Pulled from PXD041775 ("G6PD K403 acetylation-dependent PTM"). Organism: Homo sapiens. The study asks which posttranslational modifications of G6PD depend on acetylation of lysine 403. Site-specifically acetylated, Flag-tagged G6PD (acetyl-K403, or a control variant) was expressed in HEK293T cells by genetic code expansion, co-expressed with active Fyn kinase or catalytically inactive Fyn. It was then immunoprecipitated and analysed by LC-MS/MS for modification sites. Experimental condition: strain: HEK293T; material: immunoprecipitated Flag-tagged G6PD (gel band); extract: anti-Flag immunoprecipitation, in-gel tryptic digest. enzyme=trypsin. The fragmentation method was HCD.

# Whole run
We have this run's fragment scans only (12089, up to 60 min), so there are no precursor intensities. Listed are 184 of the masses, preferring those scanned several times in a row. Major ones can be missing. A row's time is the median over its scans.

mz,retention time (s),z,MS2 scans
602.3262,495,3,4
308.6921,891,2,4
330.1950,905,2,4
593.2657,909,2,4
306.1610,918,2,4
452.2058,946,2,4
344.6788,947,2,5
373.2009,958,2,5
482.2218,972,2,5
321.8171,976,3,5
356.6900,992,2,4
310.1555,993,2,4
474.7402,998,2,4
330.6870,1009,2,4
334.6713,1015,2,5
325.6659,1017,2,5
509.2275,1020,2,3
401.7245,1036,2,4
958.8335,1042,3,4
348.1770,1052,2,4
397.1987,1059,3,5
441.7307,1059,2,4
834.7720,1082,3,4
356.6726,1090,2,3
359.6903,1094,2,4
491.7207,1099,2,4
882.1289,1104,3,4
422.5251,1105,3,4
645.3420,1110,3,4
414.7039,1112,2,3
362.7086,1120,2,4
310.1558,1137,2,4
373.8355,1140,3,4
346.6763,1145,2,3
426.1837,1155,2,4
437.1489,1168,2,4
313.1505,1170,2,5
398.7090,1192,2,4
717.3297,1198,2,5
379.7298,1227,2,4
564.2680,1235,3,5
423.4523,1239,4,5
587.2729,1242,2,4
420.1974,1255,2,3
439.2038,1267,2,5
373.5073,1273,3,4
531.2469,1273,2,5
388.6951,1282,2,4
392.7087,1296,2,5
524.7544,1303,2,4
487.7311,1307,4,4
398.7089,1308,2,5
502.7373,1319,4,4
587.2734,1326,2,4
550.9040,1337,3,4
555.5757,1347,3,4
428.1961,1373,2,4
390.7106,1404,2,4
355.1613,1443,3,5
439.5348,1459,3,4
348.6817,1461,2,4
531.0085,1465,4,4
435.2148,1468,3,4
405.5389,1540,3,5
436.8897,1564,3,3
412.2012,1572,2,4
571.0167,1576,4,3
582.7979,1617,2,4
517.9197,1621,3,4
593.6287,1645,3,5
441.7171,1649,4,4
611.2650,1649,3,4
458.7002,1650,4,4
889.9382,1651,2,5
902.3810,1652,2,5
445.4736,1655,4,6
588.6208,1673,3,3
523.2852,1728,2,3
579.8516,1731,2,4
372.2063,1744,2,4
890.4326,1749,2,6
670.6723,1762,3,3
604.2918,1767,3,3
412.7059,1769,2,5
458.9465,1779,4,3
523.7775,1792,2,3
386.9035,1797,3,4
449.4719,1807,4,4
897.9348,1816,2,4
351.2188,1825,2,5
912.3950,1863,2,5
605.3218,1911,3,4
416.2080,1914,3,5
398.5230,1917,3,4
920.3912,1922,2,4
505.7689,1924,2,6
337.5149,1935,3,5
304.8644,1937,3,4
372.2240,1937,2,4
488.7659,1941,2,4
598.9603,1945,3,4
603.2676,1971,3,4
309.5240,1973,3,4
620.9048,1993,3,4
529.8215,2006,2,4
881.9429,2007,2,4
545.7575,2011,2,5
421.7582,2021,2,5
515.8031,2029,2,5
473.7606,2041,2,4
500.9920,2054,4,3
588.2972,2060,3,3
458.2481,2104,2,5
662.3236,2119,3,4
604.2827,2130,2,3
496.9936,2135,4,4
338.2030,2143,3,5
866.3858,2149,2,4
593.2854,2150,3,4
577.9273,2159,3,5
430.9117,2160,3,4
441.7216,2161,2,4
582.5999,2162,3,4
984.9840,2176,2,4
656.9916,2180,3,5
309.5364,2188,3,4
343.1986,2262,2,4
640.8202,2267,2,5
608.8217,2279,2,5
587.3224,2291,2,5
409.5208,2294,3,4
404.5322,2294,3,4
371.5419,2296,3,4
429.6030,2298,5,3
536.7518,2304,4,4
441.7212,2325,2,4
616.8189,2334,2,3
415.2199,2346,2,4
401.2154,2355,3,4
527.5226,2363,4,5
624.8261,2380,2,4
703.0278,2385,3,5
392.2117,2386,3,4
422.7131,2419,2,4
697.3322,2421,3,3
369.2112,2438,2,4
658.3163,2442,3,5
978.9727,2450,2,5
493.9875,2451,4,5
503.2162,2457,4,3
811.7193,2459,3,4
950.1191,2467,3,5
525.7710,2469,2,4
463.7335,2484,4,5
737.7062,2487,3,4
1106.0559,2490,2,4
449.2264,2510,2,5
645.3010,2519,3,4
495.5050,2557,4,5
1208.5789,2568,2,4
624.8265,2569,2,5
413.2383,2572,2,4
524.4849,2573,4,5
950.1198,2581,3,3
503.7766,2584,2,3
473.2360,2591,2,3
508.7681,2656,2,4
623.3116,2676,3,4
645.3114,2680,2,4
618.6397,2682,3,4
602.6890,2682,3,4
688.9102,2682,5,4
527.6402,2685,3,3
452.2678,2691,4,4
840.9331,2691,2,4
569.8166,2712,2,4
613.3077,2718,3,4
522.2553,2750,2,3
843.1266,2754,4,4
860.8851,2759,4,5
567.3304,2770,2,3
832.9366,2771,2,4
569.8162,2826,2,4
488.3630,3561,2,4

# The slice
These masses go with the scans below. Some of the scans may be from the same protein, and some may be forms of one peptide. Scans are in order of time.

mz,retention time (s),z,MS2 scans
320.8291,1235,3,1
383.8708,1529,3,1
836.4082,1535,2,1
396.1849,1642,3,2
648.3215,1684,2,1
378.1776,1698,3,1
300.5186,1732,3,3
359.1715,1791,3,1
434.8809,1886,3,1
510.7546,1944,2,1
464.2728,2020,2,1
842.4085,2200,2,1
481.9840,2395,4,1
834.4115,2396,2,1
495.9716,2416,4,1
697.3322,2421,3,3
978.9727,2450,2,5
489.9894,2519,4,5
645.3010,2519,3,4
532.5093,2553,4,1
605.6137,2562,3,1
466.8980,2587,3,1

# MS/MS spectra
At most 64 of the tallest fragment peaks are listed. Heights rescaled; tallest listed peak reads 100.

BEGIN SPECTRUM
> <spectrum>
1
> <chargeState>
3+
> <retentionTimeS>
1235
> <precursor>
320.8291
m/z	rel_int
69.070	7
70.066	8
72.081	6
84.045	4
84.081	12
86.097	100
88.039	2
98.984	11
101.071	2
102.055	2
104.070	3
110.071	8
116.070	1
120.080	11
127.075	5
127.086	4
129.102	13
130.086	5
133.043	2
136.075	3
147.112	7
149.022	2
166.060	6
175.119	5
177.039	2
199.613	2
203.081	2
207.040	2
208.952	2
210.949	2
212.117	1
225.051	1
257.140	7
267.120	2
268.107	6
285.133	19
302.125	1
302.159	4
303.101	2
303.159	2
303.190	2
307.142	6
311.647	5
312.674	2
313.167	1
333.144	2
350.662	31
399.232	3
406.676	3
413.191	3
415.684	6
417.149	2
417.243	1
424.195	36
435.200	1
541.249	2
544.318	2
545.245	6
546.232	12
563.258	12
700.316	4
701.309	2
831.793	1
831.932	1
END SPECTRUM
Peak identities: y1 at 147.112 | y2 at 307.142 | y3 at 435.200 | y4 at 563.258 | y5 at 700.316 | y5²⁺ at 350.662 | y6²⁺ at 424.195 | b3²⁺ at 199.613 | y1-H2O at 129.102 | y1-NH3 at 130.086 | y4-H2O at 545.245 | y4-NH3 at 546.232 | y6-NH3²⁺ at 415.684 | int(FH-CO) at 257.140 | int(FH) at 285.133 | int(FHQ) at 413.191 | int(FHQQ) at 541.249 | immonium Q-NH3 at 84.045 | immonium K-NH3 at 84.081 | immonium L/I at 86.097 | immonium Q at 101.071 | immonium H at 110.071 | immonium F at 120.080 | immonium C(cam) at 133.043
ID: IFHQQC[+57.0215]K
Probability correct: 0.99
Source protein: Glucose-6-phosphate 1-dehydrogenase (G6PD, P11413)

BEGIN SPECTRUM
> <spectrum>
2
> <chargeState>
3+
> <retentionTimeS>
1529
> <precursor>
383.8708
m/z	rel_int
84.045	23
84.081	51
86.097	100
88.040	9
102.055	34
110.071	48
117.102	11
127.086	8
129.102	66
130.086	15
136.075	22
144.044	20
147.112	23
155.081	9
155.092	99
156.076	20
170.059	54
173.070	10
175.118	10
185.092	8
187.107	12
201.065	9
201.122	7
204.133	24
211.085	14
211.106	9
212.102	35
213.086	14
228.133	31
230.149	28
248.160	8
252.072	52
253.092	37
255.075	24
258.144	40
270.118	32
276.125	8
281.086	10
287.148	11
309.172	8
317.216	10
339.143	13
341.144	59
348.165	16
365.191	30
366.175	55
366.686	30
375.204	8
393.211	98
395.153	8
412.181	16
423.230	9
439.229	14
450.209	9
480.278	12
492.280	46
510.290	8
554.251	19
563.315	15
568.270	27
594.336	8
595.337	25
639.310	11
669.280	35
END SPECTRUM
Peak identities: y1 at 147.112 | y2 at 248.160 | y4 at 510.290 | b2 at 228.133 | b4 at 439.229 | b5 at 568.270 | b6 at 639.310 | y1-H2O at 129.102 | y1-NH3 at 130.086 | y2-H2O at 230.149 | y3-H2O at 393.211 | y4-H2O at 492.280 | y5-H2O at 563.315 | b2-NH3 at 211.106 | int(PNE) at 341.144 | int(PNEA) at 412.181 | immonium E-H2O at 84.045 | immonium K-NH3 at 84.081 | immonium E at 102.055 | immonium Y at 136.075
ID: VQPNEAVYTK isolated at M+1
Probability correct: 0.99
Source protein: Glucose-6-phosphate 1-dehydrogenase (G6PD, P11413)

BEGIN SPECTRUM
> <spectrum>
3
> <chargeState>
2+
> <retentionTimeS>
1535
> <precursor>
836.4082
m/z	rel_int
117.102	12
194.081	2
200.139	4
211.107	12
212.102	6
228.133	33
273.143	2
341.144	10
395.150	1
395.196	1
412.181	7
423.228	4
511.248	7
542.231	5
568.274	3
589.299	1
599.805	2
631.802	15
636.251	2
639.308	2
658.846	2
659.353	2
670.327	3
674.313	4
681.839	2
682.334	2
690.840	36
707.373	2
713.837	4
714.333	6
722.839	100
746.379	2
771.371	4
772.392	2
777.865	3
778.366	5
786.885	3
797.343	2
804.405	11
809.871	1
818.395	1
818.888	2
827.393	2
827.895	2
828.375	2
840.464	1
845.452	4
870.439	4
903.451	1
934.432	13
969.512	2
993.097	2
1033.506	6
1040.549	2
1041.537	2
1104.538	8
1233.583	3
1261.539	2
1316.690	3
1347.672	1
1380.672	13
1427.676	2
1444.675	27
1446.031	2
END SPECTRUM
Peak identities: y3 at 395.196 | y4 at 542.231 | y5 at 670.327 | y6 at 771.371 | y7 at 934.432 | y8 at 1033.506 | y9 at 1104.538 | y10 at 1233.583 | y11²⁺ at 674.313 | y12 at 1444.675 | y12²⁺ at 722.839 | b2 at 228.133 | b5 at 568.274 | b6 at 639.308 | y6-CH4SO at 707.373 | y7-CH4SO at 870.439 | y9-CH4SO at 1040.549 | y12-CH4SO at 1380.672 | y12-CH4SO²⁺ at 690.840 | y12-H2O²⁺ at 713.837 | y12-NH3²⁺ at 714.333 | y13-H2O²⁺ at 777.865 | y13-NH3²⁺ at 778.366 | b2-NH3 at 211.107 | a2 at 200.139 | prec-CH4SO²⁺ at 804.405 | prec-H2O²⁺ at 827.393 | prec-NH3²⁺ at 827.895 | int(PN) at 212.102 | int(PNE) at 341.144 | int(PNEA) at 412.181 | int(PNEAV) at 511.248
ID: VQPNEAVYTKM[+15.9949]M[+15.9949]TK
Probability correct: 0.99
Source protein: Glucose-6-phosphate 1-dehydrogenase (G6PD, P11413)

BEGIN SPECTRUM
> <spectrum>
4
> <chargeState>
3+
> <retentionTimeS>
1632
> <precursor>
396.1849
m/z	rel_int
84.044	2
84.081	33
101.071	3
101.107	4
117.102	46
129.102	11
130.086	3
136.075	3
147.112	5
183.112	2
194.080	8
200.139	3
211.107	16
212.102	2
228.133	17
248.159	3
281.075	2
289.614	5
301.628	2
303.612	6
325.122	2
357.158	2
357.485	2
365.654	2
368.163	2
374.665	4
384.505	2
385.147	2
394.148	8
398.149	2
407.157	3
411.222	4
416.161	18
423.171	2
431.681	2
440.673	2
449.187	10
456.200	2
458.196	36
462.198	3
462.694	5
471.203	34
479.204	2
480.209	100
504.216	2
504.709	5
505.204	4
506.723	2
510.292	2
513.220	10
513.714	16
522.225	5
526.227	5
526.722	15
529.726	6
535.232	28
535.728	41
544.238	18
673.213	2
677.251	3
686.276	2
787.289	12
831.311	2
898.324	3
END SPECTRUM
Relative to scan 3, the neutral mass is about 485.27 Da lighter. The peaks in common include scan 3's b2. Moved by the same mass, divided by the ion's charge: scan 3's y11²⁺ to 431.681 (y7²⁺ here), y12²⁺ to 480.209 (y8²⁺ here).
Peak identities: y1 at 147.112 | y2 at 248.159 | y3 at 411.222 | y4 at 510.292 | y6²⁺ at 374.665 | y7²⁺ at 431.681 | y8²⁺ at 480.209 | y9²⁺ at 544.238 | b2 at 228.133 | b6 at 677.251 | y1-H2O at 129.102 | y1-NH3 at 130.086 | y6-H2O²⁺ at 365.654 | y7-NH3²⁺ at 423.171 | y8-H2O²⁺ at 471.203 | y9-H2O²⁺ at 535.232 | y9-NH3²⁺ at 535.728 | b2-NH3 at 211.107 | a2 at 200.139 | int(PN) at 212.102 | immonium Q-NH3 at 84.044 | immonium K-NH3 at 84.081 | immonium Q at 101.071 | immonium K at 101.107 | immonium Y at 136.075
ID: VQPNEAVYTK with a calcium ion in place of two protons (+37.947 Da) (unlocalised)
Probability correct: 0.90
Source protein: Glucose-6-phosphate 1-dehydrogenase (G6PD, P11413)

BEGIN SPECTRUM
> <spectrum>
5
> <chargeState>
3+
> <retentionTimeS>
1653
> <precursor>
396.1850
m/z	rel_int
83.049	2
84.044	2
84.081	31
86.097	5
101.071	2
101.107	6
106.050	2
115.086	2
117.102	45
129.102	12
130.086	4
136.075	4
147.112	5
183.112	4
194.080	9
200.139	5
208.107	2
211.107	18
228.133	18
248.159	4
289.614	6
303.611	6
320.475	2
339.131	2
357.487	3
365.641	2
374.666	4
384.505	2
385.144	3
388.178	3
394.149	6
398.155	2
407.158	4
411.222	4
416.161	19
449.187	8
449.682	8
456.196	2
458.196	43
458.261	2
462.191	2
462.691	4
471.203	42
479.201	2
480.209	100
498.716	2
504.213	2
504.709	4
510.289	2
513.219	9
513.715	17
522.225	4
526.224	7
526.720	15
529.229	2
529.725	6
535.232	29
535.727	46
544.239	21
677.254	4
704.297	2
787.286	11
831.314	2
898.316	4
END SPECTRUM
The same precursor as scan 4 and at about the same time. Recurring here: that scan's b2, b6, y1, y2, y3, y4, y8²⁺ and y9²⁺.
Peak identities: y1 at 147.112 | y2 at 248.159 | y3 at 411.222 | y4 at 510.289 | y8²⁺ at 480.209 | y8³⁺ at 320.475 | y9²⁺ at 544.239 | b2 at 228.133 | b6 at 677.254 | y1-H2O at 129.102 | y1-NH3 at 130.086 | y8-H2O²⁺ at 471.203 | y9-H2O²⁺ at 535.232 | y9-NH3²⁺ at 535.727 | b2-NH3 at 211.107 | a2 at 200.139 | immonium Q-NH3 at 84.044 | immonium K-NH3 at 84.081 | immonium Q at 101.071 | immonium K at 101.107 | immonium Y at 136.075
ID: VQPNEAVYTK with a calcium ion in place of two protons (+37.947 Da) (unlocalised)
Probability correct: 0.90
Source protein: Glucose-6-phosphate 1-dehydrogenase (G6PD, P11413)

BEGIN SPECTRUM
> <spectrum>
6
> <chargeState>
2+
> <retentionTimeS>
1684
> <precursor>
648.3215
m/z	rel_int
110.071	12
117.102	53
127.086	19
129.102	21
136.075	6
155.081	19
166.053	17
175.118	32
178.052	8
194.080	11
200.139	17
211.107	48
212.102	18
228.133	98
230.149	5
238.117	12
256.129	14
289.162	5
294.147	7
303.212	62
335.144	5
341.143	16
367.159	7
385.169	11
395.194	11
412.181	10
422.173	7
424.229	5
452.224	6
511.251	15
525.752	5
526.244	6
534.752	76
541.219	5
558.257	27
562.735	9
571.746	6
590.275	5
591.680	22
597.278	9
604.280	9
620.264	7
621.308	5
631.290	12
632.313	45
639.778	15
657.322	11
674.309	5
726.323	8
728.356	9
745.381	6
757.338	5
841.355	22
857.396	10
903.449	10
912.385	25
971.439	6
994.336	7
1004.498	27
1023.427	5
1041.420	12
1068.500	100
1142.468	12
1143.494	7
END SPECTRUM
Relative to scan 3, the neutral mass is about 376.17 Da lighter. Shared peaks include scan 3's b2. Shifted by that mass: scan 3's y4 to 166.053 (y1 here), y5 to 294.147 (y2 here), y6 to 395.194 (y3 here), y7 to 558.257 (y4 here), y8 to 657.322 (y5 here).
Peak identities: y1 at 166.053 | y2 at 294.147 | y3 at 395.194 | y4 at 558.257 | y5 at 657.322 | y6 at 728.356 | y7 at 857.396 | y8 at 971.439 | y9 at 1068.500 | y9²⁺ at 534.752 | b2 at 228.133 | y2-CH4SO at 230.149 | y9-CH4SO at 1004.498 | y9-H2O²⁺ at 525.752 | y9-NH3²⁺ at 526.244 | y10-NH3²⁺ at 590.275 | b2-NH3 at 211.107 | a2 at 200.139 | int(PN) at 212.102 | int(PNE) at 341.143 | int(PNEA) at 412.181 | int(PNEAV) at 511.251 | int(PNEAVY) at 674.309 | immonium Y at 136.075
ID: VQPNEAVYTKM[+15.9949]
Probability correct: 0.99
Source protein: Glucose-6-phosphate 1-dehydrogenase (G6PD, P11413)

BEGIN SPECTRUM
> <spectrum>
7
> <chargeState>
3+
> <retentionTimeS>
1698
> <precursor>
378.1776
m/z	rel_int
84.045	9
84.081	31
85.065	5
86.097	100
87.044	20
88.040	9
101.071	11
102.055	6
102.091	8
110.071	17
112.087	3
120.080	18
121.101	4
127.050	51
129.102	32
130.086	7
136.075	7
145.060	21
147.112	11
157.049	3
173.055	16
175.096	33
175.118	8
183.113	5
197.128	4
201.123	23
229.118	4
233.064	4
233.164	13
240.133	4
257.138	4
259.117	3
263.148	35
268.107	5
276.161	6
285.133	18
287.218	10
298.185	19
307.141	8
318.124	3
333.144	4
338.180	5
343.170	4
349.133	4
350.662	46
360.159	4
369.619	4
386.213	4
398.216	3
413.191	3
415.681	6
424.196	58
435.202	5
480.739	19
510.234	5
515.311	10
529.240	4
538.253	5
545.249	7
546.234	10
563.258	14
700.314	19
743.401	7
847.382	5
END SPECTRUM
Relative to scan 1, this peptide measures about 172.05 Da heavier. The peaks in common include scan 1's y1, y2, y3, y4, y5, y5²⁺ and y6²⁺.
Peak identities: y1 at 147.112 | y2 at 307.141 | y3 at 435.202 | y4 at 563.258 | y5 at 700.314 | y5²⁺ at 350.662 | y6 at 847.382 | y6²⁺ at 424.196 | y7²⁺ at 480.739 | y8²⁺ at 538.253 | b2 at 173.055 | y1-H2O at 129.102 | y1-NH3 at 130.086 | y4-H2O at 545.249 | y4-NH3 at 546.234 | y6-NH3²⁺ at 415.681 | y8-H2O²⁺ at 529.240 | a2 at 145.060 | int(DI-CO) at 201.123 | int(DI) at 229.118 | int(FH-CO) at 257.138 | int(FH) at 285.133 | int(IFH) at 398.216 | int(FHQ) at 413.191 | immonium Q-NH3 at 84.045 | immonium K-NH3 at 84.081 | immonium L/I at 86.097 | immonium D at 88.040 | immonium Q at 101.071 | immonium H at 110.071 | immonium F at 120.080
ID: GDIFHQQC[+57.0215]K
Probability correct: 0.99
Source protein: Glucose-6-phosphate 1-dehydrogenase (G6PD, P11413)

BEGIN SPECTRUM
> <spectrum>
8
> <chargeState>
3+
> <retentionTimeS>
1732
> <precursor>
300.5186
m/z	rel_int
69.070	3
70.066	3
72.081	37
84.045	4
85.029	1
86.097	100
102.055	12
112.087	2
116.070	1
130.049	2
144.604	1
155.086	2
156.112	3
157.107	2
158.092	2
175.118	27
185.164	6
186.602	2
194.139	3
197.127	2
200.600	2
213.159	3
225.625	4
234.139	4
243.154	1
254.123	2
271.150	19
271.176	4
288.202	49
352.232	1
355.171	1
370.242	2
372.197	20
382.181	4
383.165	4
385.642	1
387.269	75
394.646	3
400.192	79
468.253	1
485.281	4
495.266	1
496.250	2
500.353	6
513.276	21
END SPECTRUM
Peak identities: y1 at 175.118 | y2 at 288.202 | y2²⁺ at 144.604 | y3 at 387.269 | y3²⁺ at 194.139 | y4 at 500.353 | b2 at 271.150 | b3 at 400.192 | b3²⁺ at 200.600 | b4 at 513.276 | y1-H2O at 157.107 | y1-NH3 at 158.092 | y2-NH3 at 271.176 | y3-NH3 at 370.242 | b2-NH3 at 254.123 | b3-H2O at 382.181 | b3-NH3 at 383.165 | b4-H2O at 495.266 | b4-NH3 at 496.250 | a2 at 243.154 | a3 at 372.197 | a4 at 485.281 | int(LV-CO) at 185.164 | int(LV) at 213.159 | immonium V at 72.081 | immonium E-H2O at 84.045 | immonium L/I at 86.097 | immonium E at 102.055 | immonium R-NH3 at 112.087
ID: RNELVIR
Probability correct: 0.98
Source protein: Glucose-6-phosphate 1-dehydrogenase (G6PD, P11413)

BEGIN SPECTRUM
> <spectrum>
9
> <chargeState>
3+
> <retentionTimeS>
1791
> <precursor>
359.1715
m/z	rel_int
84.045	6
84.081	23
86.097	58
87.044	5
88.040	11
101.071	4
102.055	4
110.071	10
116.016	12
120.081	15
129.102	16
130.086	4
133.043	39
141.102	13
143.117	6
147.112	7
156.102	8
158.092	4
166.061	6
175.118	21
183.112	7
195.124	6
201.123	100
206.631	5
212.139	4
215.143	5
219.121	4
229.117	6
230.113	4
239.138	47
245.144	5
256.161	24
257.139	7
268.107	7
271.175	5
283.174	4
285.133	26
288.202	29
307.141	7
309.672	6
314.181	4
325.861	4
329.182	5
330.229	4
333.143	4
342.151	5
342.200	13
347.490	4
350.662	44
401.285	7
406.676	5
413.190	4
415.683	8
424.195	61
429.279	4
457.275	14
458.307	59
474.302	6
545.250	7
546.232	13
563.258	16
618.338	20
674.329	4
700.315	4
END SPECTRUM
Compared with scan 7, the neutral mass is about 57.02 Da lighter. The peaks in common include that scan's y1, y2, y4, y5, y5²⁺ and y6²⁺.
Peak identities: y1 at 147.112 | y2 at 307.141 | y4 at 563.258 | y5 at 700.315 | y5²⁺ at 350.662 | y6²⁺ at 424.195 | b2 at 229.117 | y1-H2O at 129.102 | y1-NH3 at 130.086 | y4-H2O at 545.250 | y4-NH3 at 546.232 | y5-NH3²⁺ at 342.151 | y6-NH3²⁺ at 415.683 | a1 at 88.040 | a2 at 201.123 | int(FH-CO) at 257.139 | int(FH) at 285.133 | int(FHQ) at 413.190 | immonium Q-NH3 at 84.045 | immonium K-NH3 at 84.081 | immonium L/I at 86.097 | immonium Q at 101.071 | immonium H at 110.071 | immonium F at 120.081 | immonium C(cam) at 133.043
ID: DIFHQQC[+57.0215]K
Probability correct: 0.99
Source protein: Glucose-6-phosphate 1-dehydrogenase (G6PD, P11413)

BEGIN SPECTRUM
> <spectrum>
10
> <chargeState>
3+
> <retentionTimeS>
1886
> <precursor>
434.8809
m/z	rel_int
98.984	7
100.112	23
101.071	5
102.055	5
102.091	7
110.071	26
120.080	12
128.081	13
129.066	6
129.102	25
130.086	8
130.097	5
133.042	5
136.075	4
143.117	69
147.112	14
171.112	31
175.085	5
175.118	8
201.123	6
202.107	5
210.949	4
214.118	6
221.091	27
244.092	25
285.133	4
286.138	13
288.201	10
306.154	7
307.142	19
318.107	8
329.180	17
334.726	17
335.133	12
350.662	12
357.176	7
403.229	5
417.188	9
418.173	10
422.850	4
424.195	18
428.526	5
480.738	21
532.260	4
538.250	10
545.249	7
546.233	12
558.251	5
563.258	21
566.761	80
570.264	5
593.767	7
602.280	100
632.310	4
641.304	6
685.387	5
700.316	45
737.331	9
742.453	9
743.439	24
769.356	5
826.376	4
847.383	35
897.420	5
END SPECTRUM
Relative to scan 7, this peptide measures about 170.11 Da heavier. The peaks in common include that scan's y2, y4, y5, y5²⁺, y6, y6²⁺, y7²⁺ and y8²⁺.
Peak identities: y1 at 147.112 | y2 at 307.142 | y4 at 563.258 | y5 at 700.316 | y5²⁺ at 350.662 | y6 at 847.383 | y6²⁺ at 424.195 | y7²⁺ at 480.738 | y8²⁺ at 538.250 | y9²⁺ at 566.761 | y10²⁺ at 602.280 | b2 at 171.112 | y1-H2O at 129.102 | y1-NH3 at 130.086 | y3-H2O at 417.188 | y3-NH3 at 418.173 | y4-H2O at 545.249 | y4-NH3 at 546.233 | y9-NH3²⁺ at 558.251 | y10-NH3²⁺ at 593.767 | a2 at 143.117 | int(AG) at 129.066 | int(AGD) at 244.092 | int(FH) at 285.133 | int(GDI) at 286.138 | int(AGDI) at 357.176 | immonium Q at 101.071 | immonium H at 110.071 | immonium F at 120.080 | immonium C(cam) at 133.042
ID: VAGDIFHQQC[+57.0215]K
Probability correct: 0.99
Source protein: Glucose-6-phosphate 1-dehydrogenase (G6PD, P11413)

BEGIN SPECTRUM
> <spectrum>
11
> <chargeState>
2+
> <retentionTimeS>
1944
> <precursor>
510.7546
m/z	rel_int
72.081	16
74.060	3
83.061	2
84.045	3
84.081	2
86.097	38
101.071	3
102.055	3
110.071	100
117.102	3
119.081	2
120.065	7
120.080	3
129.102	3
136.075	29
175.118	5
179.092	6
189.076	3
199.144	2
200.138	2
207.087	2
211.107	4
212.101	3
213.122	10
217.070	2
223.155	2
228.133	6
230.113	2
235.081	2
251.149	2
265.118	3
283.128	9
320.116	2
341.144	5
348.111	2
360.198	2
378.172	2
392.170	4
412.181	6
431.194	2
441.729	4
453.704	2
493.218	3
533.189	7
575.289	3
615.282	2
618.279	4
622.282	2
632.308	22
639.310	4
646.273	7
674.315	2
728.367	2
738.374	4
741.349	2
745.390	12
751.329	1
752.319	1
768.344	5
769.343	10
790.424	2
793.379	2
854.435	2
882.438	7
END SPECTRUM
Relative to scan 6, the neutral mass is about 275.13 Da lighter. Recurring here: scan 6's b2. Shifted by that mass: scan 6's y4 to 283.128 (y2 here), y9 to 793.379 (y7 here).
Peak identities: y1 at 120.065 | y2 at 283.128 | y7 at 793.379 | b2 at 228.133 | b6 at 639.310 | b7 at 738.374 | y1-H2O at 102.055 | y2-H2O at 265.118 | b2-NH3 at 211.107 | b6-NH3 at 622.282 | a2 at 200.138 | int(PNE) at 341.144 | int(PNEA) at 412.181 | int(PNEAVY) at 674.315 | immonium V at 72.081 | immonium T at 74.060 | immonium E-H2O at 84.045 | immonium Q at 101.071 | immonium Y at 136.075
ID: VQPNEAVYT
Probability correct: 0.60
Also possible: other [0.40]
Source protein: Glucose-6-phosphate 1-dehydrogenase (G6PD, P11413), if the peptide is right

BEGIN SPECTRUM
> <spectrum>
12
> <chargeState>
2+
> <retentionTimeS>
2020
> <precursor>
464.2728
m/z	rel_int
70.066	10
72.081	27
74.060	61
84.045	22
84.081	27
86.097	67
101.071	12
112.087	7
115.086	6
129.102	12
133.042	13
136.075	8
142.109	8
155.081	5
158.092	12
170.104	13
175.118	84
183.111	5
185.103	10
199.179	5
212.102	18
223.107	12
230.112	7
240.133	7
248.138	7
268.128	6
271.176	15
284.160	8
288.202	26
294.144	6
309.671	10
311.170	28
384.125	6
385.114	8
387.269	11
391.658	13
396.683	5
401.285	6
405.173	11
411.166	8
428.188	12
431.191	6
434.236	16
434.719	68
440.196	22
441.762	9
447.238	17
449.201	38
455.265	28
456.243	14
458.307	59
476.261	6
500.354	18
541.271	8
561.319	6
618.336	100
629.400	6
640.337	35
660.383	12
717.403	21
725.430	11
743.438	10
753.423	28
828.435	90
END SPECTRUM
Relative to scan 8, this peptide measures about 28.00 Da heavier. Shared peaks include scan 8's y1, y2, y3 and y4. Moved by the same mass: that scan's b3 to 428.188, b4 to 541.271.
Peak identities: y1 at 175.118 | y2 at 288.202 | y3 at 387.269 | y4 at 500.354 | y5 at 629.400 | y6 at 743.438 | b1 at 185.103 | b3 at 428.188 | b4 at 541.271 | b5 at 640.337 | b6 at 753.423 | y1-NH3 at 158.092 | y2-NH3 at 271.176 | y6-H2O at 725.430 | prec-H2O²⁺ at 455.265 | int(NELV) at 456.243 | immonium V at 72.081 | immonium E-H2O at 84.045 | immonium L/I at 86.097 | immonium R-NH3 at 112.087
ID: [+27.9949]-RNELVIR
Probability correct: 0.80
Also possible: other [0.20]
Source protein: Glucose-6-phosphate 1-dehydrogenase (G6PD, P11413), if the peptide is right

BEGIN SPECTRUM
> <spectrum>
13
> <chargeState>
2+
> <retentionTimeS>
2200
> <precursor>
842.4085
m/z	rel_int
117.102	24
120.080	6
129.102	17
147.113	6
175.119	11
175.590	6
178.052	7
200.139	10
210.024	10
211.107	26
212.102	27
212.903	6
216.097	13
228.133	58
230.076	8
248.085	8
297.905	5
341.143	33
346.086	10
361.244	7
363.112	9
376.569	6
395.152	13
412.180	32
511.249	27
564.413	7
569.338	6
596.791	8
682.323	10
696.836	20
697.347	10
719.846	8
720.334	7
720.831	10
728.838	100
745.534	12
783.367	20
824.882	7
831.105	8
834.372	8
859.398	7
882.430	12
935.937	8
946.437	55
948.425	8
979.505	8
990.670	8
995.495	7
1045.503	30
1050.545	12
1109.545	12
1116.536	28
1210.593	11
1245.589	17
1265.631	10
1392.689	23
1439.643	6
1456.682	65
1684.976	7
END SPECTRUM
Peak identities: y1 at 147.113 | y5 at 682.323 | y6 at 783.367 | y7 at 946.437 | y8 at 1045.503 | y9 at 1116.536 | y10 at 1245.589 | y12 at 1456.682 | y12²⁺ at 728.838 | b2 at 228.133 | y1-H2O at 129.102 | y12-NH3 at 1439.643 | y12-H2O²⁺ at 719.846 | y12-NH3²⁺ at 720.334 | b2-NH3 at 211.107 | a2 at 200.139 | int(PN) at 212.102 | int(PNE) at 341.143 | int(PNEA) at 412.180 | int(PNEAV) at 511.249 | y12-NH3²⁺+i at 720.831
ID: VQPNEAVYTK[+27.9949]MM[+15.9949]TK
Probability correct: 0.40
Also possible: VQPNEAVYTK[+27.9949]M[+15.9949]MTK [0.40]; VQPNEAVYTKM[+15.9949]MT[+27.9949]K [0.10]
The site of the modification is ambiguous.
Source protein: Glucose-6-phosphate 1-dehydrogenase (G6PD, P11413)

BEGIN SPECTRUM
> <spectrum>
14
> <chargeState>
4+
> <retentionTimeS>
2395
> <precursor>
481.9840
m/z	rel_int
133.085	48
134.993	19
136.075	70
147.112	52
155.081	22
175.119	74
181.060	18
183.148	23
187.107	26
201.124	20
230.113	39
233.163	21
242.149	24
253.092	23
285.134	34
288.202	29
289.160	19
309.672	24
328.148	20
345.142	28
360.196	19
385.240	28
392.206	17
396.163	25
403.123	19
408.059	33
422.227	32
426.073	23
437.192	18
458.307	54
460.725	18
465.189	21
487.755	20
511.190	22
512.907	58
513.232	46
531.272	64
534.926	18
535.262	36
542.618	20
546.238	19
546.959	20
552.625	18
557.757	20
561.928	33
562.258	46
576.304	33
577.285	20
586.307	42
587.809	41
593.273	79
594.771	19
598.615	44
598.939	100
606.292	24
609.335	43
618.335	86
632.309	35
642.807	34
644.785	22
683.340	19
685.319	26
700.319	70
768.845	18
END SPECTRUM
Peak identities: y1 at 147.112 | y5 at 700.319 | y9²⁺ at 557.757 | y10²⁺ at 593.273 | y11²⁺ at 642.807 | y13²⁺ at 768.845 | y13³⁺ at 512.907 | y14³⁺ at 561.928 | b2 at 242.149 | y4-NH3 at 546.238 | y14³⁺+i at 562.258
ID: LQFHDVAGD[-18.0106]IFHQQC[+57.0215]K
Probability correct: 0.35
Also possible: other [0.65]
Source protein: Glucose-6-phosphate 1-dehydrogenase (G6PD, P11413), if the peptide is right

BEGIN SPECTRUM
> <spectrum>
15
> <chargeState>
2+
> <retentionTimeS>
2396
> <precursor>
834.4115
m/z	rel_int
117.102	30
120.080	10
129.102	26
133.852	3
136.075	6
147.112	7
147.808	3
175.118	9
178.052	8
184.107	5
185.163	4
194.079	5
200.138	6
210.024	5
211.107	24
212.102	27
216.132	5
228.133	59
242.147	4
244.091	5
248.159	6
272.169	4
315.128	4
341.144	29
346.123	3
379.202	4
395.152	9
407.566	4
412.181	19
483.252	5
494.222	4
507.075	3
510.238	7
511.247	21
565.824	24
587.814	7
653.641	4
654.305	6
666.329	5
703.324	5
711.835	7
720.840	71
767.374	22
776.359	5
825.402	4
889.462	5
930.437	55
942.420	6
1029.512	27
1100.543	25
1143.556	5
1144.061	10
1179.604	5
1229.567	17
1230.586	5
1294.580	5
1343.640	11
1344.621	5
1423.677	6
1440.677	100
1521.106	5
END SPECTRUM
Against scan 3, this peptide measures about 3.99 Da lighter. Shared peaks include scan 3's b2. Moved by the same mass: that scan's y5 to 666.329, y6 to 767.374, y7 to 930.437, y8 to 1029.512, y9 to 1100.543.
Peak identities: y1 at 147.112 | y2 at 248.159 | y3 at 379.202 | y4 at 510.238 | y5 at 666.329 | y6 at 767.374 | y7 at 930.437 | y8 at 1029.512 | y9 at 1100.543 | y10 at 1229.567 | y11 at 1343.640 | y12 at 1440.677 | y12²⁺ at 720.840 | b2 at 228.133 | y1-H2O at 129.102 | y12-H2O²⁺ at 711.835 | y13-NH3²⁺ at 776.359 | b2-NH3 at 211.107 | a2 at 200.138 | prec-H2O²⁺ at 825.402 | int(PN-CO) at 184.107 | int(PN) at 212.102 | int(NE) at 244.091 | int(NEA) at 315.128 | int(PNE) at 341.144 | int(PNEA) at 412.181 | int(PNEAV) at 511.247 | immonium Y at 136.075
ID: VQPNEAVYTK[+27.9949]MMTK
Probability correct: 0.90
Source protein: Glucose-6-phosphate 1-dehydrogenase (G6PD, P11413)

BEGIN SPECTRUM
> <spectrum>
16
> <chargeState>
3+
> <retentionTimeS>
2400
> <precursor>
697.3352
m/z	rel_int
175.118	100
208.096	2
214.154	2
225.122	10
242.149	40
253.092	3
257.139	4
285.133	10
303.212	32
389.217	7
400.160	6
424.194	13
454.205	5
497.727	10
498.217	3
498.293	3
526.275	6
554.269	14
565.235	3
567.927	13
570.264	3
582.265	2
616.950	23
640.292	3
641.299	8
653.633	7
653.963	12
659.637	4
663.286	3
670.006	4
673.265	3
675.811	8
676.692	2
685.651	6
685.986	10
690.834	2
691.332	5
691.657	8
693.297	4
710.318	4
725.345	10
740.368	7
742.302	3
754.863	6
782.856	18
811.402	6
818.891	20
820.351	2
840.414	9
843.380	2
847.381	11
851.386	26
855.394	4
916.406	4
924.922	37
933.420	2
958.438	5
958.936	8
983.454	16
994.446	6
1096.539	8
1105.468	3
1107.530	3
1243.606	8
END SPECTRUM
Peak identities: y1 at 175.118 | y2 at 303.212 | y3 at 454.205 | y4 at 582.265 | y5 at 710.318 | y6 at 847.381 | y6²⁺ at 424.194 | y7 at 994.446 | y7²⁺ at 497.727 | y8 at 1107.530 | y8²⁺ at 554.269 | y10²⁺ at 640.292 | y11²⁺ at 675.811 | y12²⁺ at 725.345 | y13²⁺ at 782.856 | y14²⁺ at 851.386 | y14³⁺ at 567.927 | y15²⁺ at 924.922 | y15³⁺ at 616.950 | y16³⁺ at 659.637 | b2 at 242.149 | b3 at 389.217 | b4 at 526.275 | b5 at 641.299 | b6 at 740.368 | b7 at 811.402 | b9 at 983.454 | b10 at 1096.539 | b11 at 1243.606 | b12²⁺ at 690.834 | b13²⁺ at 754.863 | b14²⁺ at 818.891 | b16²⁺ at 958.438 | y4-NH3 at 565.235 | y5-NH3 at 693.297 | y15-NH3²⁺ at 916.406 | b2-NH3 at 225.122 | a2 at 214.154 | prec-H2O³⁺ at 691.332 | prec-NH3³⁺ at 691.657 | int(HD) at 253.092 | int(FH-CO) at 257.139 | int(FH) at 285.133 | int(FHD) at 400.160 | b16²⁺+i at 958.936
ID: LQFHDVAGDIFHQQC[+47.9847]KR
Probability correct: 0.90
Source protein: Glucose-6-phosphate 1-dehydrogenase (G6PD, P11413)

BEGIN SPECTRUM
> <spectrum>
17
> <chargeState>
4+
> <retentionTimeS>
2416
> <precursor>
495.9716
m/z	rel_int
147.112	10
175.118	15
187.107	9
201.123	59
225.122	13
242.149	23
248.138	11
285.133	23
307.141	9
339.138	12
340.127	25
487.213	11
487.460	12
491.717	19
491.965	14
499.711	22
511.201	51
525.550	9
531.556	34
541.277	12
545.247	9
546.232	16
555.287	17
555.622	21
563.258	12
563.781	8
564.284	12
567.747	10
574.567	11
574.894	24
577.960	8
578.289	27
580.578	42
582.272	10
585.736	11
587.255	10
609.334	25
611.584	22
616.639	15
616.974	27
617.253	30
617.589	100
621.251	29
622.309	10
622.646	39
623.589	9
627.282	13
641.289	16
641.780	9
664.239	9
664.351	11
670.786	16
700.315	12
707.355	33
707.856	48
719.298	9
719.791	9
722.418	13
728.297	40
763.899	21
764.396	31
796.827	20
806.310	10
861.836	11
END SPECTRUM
Against scan 10, this peptide measures about 678.24 Da heavier. Recurring here: scan 10's y1, y2, y4 and y5.
Peak identities: y1 at 147.112 | y2 at 307.141 | y4 at 563.258 | y5 at 700.315 | y9²⁺ at 585.736 | y10²⁺ at 621.251 | y11²⁺ at 670.786 | y12²⁺ at 728.297 | y13²⁺ at 796.827 | y13³⁺ at 531.556 | y14³⁺ at 580.578 | b2 at 242.149 | b9²⁺ at 511.201 | b10²⁺ at 567.747 | b11²⁺ at 641.289 | y4-H2O at 545.247 | y4-NH3 at 546.232 | y12-H2O²⁺ at 719.298 | y12-NH3²⁺ at 719.791 | b2-NH3 at 225.122 | prec-NH3⁴⁺ at 491.717 | prec-NH3⁴⁺+i at 491.965
ID: LQFHDVAGDIFHQQC[+57.0215]K, carrying a calcium ion in place of two protons (+37.947 Da) at an undetermined site
Probability correct: 0.90
Source protein: Glucose-6-phosphate 1-dehydrogenase (G6PD, P11413)

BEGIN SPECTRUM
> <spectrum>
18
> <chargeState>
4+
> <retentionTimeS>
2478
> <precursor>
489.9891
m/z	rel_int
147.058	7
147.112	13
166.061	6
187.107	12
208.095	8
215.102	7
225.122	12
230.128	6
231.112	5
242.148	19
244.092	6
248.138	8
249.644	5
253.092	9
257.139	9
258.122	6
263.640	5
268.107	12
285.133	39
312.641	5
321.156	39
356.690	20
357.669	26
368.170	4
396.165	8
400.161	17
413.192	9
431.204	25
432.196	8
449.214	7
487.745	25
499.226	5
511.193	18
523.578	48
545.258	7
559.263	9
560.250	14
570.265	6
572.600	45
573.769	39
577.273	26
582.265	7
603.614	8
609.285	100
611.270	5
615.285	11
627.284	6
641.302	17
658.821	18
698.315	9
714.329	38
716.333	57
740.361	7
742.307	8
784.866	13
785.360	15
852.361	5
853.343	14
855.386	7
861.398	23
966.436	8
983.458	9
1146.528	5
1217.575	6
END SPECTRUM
Compared with scan 17, this peptide measures about 23.93 Da lighter. Recurring here: scan 17's b2 and y1. Moved by the same mass, divided by the ion's charge: that scan's y9²⁺ to 573.769, y10²⁺ to 609.285, y11²⁺ to 658.821, y12²⁺ to 716.333, y13²⁺ to 784.866.
Peak identities: y1 at 147.112 | y2 at 321.156 | y3 at 449.214 | y4 at 577.273 | y5 at 714.329 | y5²⁺ at 357.669 | y6 at 861.398 | y6²⁺ at 431.204 | y7²⁺ at 487.745 | y8²⁺ at 545.258 | y9 at 1146.528 | y9²⁺ at 573.769 | y10 at 1217.575 | y10²⁺ at 609.285 | y11²⁺ at 658.821 | y12²⁺ at 716.333 | y13²⁺ at 784.866 | y13³⁺ at 523.578 | y14³⁺ at 572.600 | y15³⁺ at 615.285 | b2 at 242.148 | b4²⁺ at 263.640 | b5 at 641.302 | b6 at 740.361 | b9 at 983.458 | y4-H2O at 559.263 | y4-NH3 at 560.250 | b2-NH3 at 225.122 | b5-NH3²⁺ at 312.641 | b9-NH3 at 966.436 | int(DV-CO) at 187.107 | int(DV) at 215.102 | int(AGD) at 244.092 | int(HD) at 253.092 | int(FH-CO) at 257.139 | int(FH) at 285.133 | int(FHD) at 400.161 | int(QFH) at 413.192 | int(FHDV) at 499.226
ID: LQFHDVAGDIFHQQC[+71.0371]K
Probability correct: 0.75
Also possible: other [0.25]
Source protein: Glucose-6-phosphate 1-dehydrogenase (G6PD, P11413), if the peptide is right

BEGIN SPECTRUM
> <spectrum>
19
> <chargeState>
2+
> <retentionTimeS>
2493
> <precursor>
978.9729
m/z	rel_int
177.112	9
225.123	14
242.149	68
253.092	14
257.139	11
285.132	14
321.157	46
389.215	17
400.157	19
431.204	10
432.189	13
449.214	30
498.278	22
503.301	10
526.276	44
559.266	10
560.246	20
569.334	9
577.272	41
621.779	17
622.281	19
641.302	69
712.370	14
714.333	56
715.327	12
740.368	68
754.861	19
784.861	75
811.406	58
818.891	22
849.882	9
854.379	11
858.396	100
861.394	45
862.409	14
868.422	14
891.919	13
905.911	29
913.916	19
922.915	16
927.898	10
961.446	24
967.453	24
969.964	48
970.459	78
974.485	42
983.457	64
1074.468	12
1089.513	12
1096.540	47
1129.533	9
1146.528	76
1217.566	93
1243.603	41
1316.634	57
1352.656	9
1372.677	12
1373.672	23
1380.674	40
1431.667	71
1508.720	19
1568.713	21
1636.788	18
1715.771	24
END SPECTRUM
Relative to scan 16, the neutral mass is about 133.05 Da lighter. The peaks in common include that scan's b5, b6, b7, b9, b10, b11, b13²⁺ and b14²⁺. Moved by the same mass: scan 16's y3 to 321.157 (y2 here), y4 to 449.214 (y3 here), y5 to 577.272 (y4 here), y6 to 714.333 (y5 here), y7 to 861.394 (y6 here).
Peak identities: y2 at 321.157 | y3 at 449.214 | y4 at 577.272 | y5 at 714.333 | y6 at 861.394 | y7 at 974.485 | y8 at 1089.513 | y9 at 1146.528 | y10 at 1217.566 | y11 at 1316.634 | y12 at 1431.667 | y13 at 1568.713 | y13²⁺ at 784.861 | y14 at 1715.771 | y14²⁺ at 858.396 | b2 at 242.149 | b3 at 389.215 | b4 at 526.276 | b5 at 641.302 | b6 at 740.368 | b7 at 811.406 | b8 at 868.422 | b9 at 983.457 | b10 at 1096.540 | b11 at 1243.603 | b12 at 1380.674 | b13 at 1508.720 | b13²⁺ at 754.861 | b14 at 1636.788 | b14²⁺ at 818.891 | b15²⁺ at 905.911 | y3-H2O at 431.204 | y3-NH3 at 432.189 | y4-H2O at 559.266 | y4-NH3 at 560.246 | y14-NH3²⁺ at 849.882 | y15-NH3²⁺ at 913.916 | b2-NH3 at 225.123 | a4 at 498.278 | a6 at 712.370 | prec-H2O²⁺ at 969.964 | prec-NH3²⁺ at 970.459 | int(HD) at 253.092 | int(FH-CO) at 257.139 | int(FH) at 285.132 | int(FHD) at 400.157
ID: LQFHDVAGDIFHQQC[+71.0371]K
Probability correct: 0.90
Source protein: Glucose-6-phosphate 1-dehydrogenase (G6PD, P11413)

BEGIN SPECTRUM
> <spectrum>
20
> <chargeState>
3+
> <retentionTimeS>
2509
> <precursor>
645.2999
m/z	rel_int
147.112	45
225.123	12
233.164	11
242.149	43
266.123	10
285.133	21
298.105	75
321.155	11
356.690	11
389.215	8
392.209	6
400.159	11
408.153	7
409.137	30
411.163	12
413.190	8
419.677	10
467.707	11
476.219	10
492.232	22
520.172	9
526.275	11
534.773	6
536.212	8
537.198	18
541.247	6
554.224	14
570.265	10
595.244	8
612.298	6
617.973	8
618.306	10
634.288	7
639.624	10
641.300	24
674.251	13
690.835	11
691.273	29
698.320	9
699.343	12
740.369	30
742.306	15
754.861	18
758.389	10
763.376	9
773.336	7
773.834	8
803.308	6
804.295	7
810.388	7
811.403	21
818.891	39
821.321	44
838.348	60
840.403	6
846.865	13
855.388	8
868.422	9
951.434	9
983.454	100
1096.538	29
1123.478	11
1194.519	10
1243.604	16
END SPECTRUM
Relative to scan 16, this peptide measures about 156.11 Da lighter. Shared peaks include that scan's b6, b7, b9, b10, b11, b12²⁺, b13²⁺ and b14²⁺. Shifted by that mass: that scan's y2 to 147.112 (y1 here), y3 to 298.105 (y2 here), y5 to 554.224 (y4 here), y6 to 691.273 (y5 here), y7 to 838.348 (y6 here).
Peak identities: y1 at 147.112 | y2 at 298.105 | y4 at 554.224 | y5 at 691.273 | y6 at 838.348 | y6²⁺ at 419.677 | y7 at 951.434 | y7²⁺ at 476.219 | y9 at 1123.478 | y10 at 1194.519 | y13²⁺ at 773.336 | y14²⁺ at 846.865 | b2 at 242.149 | b3 at 389.215 | b4 at 526.275 | b5 at 641.300 | b5²⁺ at 321.155 | b6 at 740.369 | b7 at 811.403 | b8 at 868.422 | b9 at 983.454 | b9²⁺ at 492.232 | b10 at 1096.538 | b11 at 1243.604 | b12²⁺ at 690.835 | b13²⁺ at 754.861 | b14²⁺ at 818.891 | y3-H2O at 408.153 | y3-NH3 at 409.137 | y4-H2O at 536.212 | y4-NH3 at 537.198 | y5-NH3 at 674.251 | y6-NH3 at 821.321 | y6-NH3²⁺ at 411.163 | y7-NH3²⁺ at 467.707 | b2-NH3 at 225.123 | b14-NH3²⁺ at 810.388 | prec-NH3³⁺ at 639.624 | int(HQ) at 266.123 | int(FH) at 285.133 | int(FHD) at 400.159 | int(QFH) at 413.190 | int(FHQQ) at 541.247 | y13²⁺+i at 773.834
ID: LQFHDVAGDIFHQQC[+47.9847]K
Probability correct: 0.85
Also possible: other [0.15]
Source protein: Glucose-6-phosphate 1-dehydrogenase (G6PD, P11413)

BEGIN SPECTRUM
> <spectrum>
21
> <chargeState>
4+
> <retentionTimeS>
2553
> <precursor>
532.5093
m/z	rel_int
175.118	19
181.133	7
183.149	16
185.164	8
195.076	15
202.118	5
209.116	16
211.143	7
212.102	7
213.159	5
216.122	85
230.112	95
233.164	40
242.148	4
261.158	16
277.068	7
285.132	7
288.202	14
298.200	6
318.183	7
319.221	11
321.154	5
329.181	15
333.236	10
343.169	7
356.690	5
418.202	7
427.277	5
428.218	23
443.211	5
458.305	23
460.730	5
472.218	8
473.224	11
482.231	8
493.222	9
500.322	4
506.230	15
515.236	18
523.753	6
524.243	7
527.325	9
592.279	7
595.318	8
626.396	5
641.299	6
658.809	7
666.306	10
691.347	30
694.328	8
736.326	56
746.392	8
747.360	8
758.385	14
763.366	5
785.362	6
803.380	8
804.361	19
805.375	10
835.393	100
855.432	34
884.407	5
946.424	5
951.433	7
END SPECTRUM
Peak identities: y1 at 175.118 | y5 at 747.360 | y6 at 884.407 | y10²⁺ at 658.809 | y11²⁺ at 694.328 | b2 at 242.148 | b5 at 641.299 | b5²⁺ at 321.154 | y3-H2O at 473.224
ID: LQFHDVAGDIFHQQC[+57.0215]K[+27.9949]R
Probability correct: 0.40
Also possible: other [0.60]
Source protein: Glucose-6-phosphate 1-dehydrogenase (G6PD, P11413), if the peptide is right

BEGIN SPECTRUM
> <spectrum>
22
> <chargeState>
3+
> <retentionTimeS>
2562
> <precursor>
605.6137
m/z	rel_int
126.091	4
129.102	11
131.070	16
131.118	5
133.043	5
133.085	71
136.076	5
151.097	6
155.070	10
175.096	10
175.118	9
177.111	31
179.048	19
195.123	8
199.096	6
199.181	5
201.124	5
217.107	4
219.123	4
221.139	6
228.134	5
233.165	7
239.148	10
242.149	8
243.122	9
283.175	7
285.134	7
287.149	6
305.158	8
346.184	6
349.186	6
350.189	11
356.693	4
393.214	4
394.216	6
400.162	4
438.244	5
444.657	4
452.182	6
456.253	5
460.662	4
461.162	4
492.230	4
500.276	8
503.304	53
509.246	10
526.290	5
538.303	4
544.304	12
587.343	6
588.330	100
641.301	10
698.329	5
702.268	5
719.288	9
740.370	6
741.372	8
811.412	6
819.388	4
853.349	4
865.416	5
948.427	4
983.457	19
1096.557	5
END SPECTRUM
Relative to scan 20, this peptide measures about 119.06 Da lighter. Recurring here: that scan's b2, b5, b6, b7, b9 and b9²⁺. Moved by the same mass: that scan's y2 to 179.048 (y1 here), y6 to 719.288 (y5 here).
Peak identities: y1 at 179.048 | y5 at 719.288 | b2 at 242.149 | b5 at 641.301 | b6 at 740.370 | b7 at 811.412 | b9 at 983.457 | b9²⁺ at 492.230 | y5-NH3 at 702.268 | b4-NH3 at 509.246 | immonium C(cam) at 133.043
ID: LQFHDVAGDIFHQQC[+57.0215]
Probability correct: 0.99
Source protein: Glucose-6-phosphate 1-dehydrogenase (G6PD, P11413)

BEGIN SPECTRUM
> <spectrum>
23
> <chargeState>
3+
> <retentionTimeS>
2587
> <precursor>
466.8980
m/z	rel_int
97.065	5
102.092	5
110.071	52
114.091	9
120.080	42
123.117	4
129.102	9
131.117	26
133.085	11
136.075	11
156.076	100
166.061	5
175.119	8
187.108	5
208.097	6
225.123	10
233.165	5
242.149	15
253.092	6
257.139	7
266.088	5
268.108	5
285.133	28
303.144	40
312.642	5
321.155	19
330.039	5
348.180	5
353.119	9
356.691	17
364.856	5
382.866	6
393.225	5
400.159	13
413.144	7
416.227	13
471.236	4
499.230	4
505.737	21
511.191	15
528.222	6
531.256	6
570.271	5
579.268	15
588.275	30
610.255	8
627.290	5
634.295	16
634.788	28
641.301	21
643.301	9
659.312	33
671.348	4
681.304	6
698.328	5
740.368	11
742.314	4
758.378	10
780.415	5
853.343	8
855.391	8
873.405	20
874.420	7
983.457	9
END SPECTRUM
Relative to scan 22, this peptide measures about 416.15 Da lighter. The peaks in common include that scan's b2, b5, b6 and b9. Moved by the same mass: that scan's y5 to 303.144 (y2 here).
Peak identities: y1 at 156.076 | y2 at 303.144 | y3 at 416.227 | y4 at 531.256 | y5 at 588.275 | y6 at 659.312 | y7 at 758.378 | y8 at 873.405 | y9²⁺ at 505.737 | y10²⁺ at 579.268 | y11²⁺ at 643.301 | b2 at 242.149 | b5 at 641.301 | b5²⁺ at 321.155 | b6 at 740.368 | b9 at 983.457 | y2-H2O at 285.133 | y5-H2O at 570.271 | y8-H2O at 855.391 | y11-H2O²⁺ at 634.295 | y11-NH3²⁺ at 634.788 | b2-NH3 at 225.123 | b5-NH3²⁺ at 312.642 | int(HD) at 253.092 | int(FHD) at 400.159 | int(FHDV) at 499.230 | immonium H at 110.071 | immonium F at 120.080
ID: LQFHDVAGDIFH
Probability correct: 0.99
Source protein: Glucose-6-phosphate 1-dehydrogenase (G6PD, P11413)

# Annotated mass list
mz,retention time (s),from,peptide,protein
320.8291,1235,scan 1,IFHQQC[+57.0215]K,G6PD
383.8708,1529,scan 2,VQPNEAVYTK isolated at M+1,G6PD
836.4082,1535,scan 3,VQPNEAVYTKM[+15.9949]M[+15.9949]TK,G6PD
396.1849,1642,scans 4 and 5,"VQPNEAVYTK and a calcium ion in place of two protons (+37.947 Da), position not fixed by the fragments",G6PD
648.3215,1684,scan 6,VQPNEAVYTKM[+15.9949],G6PD
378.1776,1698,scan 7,GDIFHQQC[+57.0215]K,G6PD
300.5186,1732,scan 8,RNELVIR,G6PD
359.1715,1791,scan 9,DIFHQQC[+57.0215]K,G6PD
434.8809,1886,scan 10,VAGDIFHQQC[+57.0215]K,G6PD
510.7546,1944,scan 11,VQPNEAVYT (uncertain),"G6PD, if the peptide is right"
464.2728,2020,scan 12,[+27.9949]-RNELVIR (uncertain),"G6PD, if the peptide is right"
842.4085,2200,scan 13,VQPNEAVYTK[+27.9949]MM[+15.9949]TK (site uncertain),G6PD
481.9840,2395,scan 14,LQFHDVAGD[-18.0106]IFHQQC[+57.0215]K (only a guess),"G6PD, if the peptide is right"
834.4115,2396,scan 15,VQPNEAVYTK[+27.9949]MMTK,G6PD
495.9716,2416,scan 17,"LQFHDVAGDIFHQQC[+57.0215]K plus a calcium ion in place of two protons (+37.947 Da), site not determined",G6PD
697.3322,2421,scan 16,LQFHDVAGDIFHQQC[+47.9847]KR,G6PD
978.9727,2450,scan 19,LQFHDVAGDIFHQQC[+71.0371]K,G6PD
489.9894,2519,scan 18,LQFHDVAGDIFHQQC[+71.0371]K (uncertain),"G6PD, if the peptide is right"
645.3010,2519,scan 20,LQFHDVAGDIFHQQC[+47.9847]K,G6PD
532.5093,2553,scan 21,LQFHDVAGDIFHQQC[+57.0215]K[+27.9949]R (only a guess),"G6PD, if the peptide is right"
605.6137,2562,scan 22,LQFHDVAGDIFHQQC[+57.0215],G6PD
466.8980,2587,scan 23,LQFHDVAGDIFH,G6PD

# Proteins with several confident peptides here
- Scans 1, 2, 3, 4, 5, 6, 7, 8, 9, 10, 13, 15, 16, 17, 19, 20, 22 and 23: 12 peptides of Glucose-6-phosphate 1-dehydrogenase (G6PD, P11413). These scans cover residues 371-407 of its 515 residues. Scans 11, 12, 14, 18 and 21 may belong here too.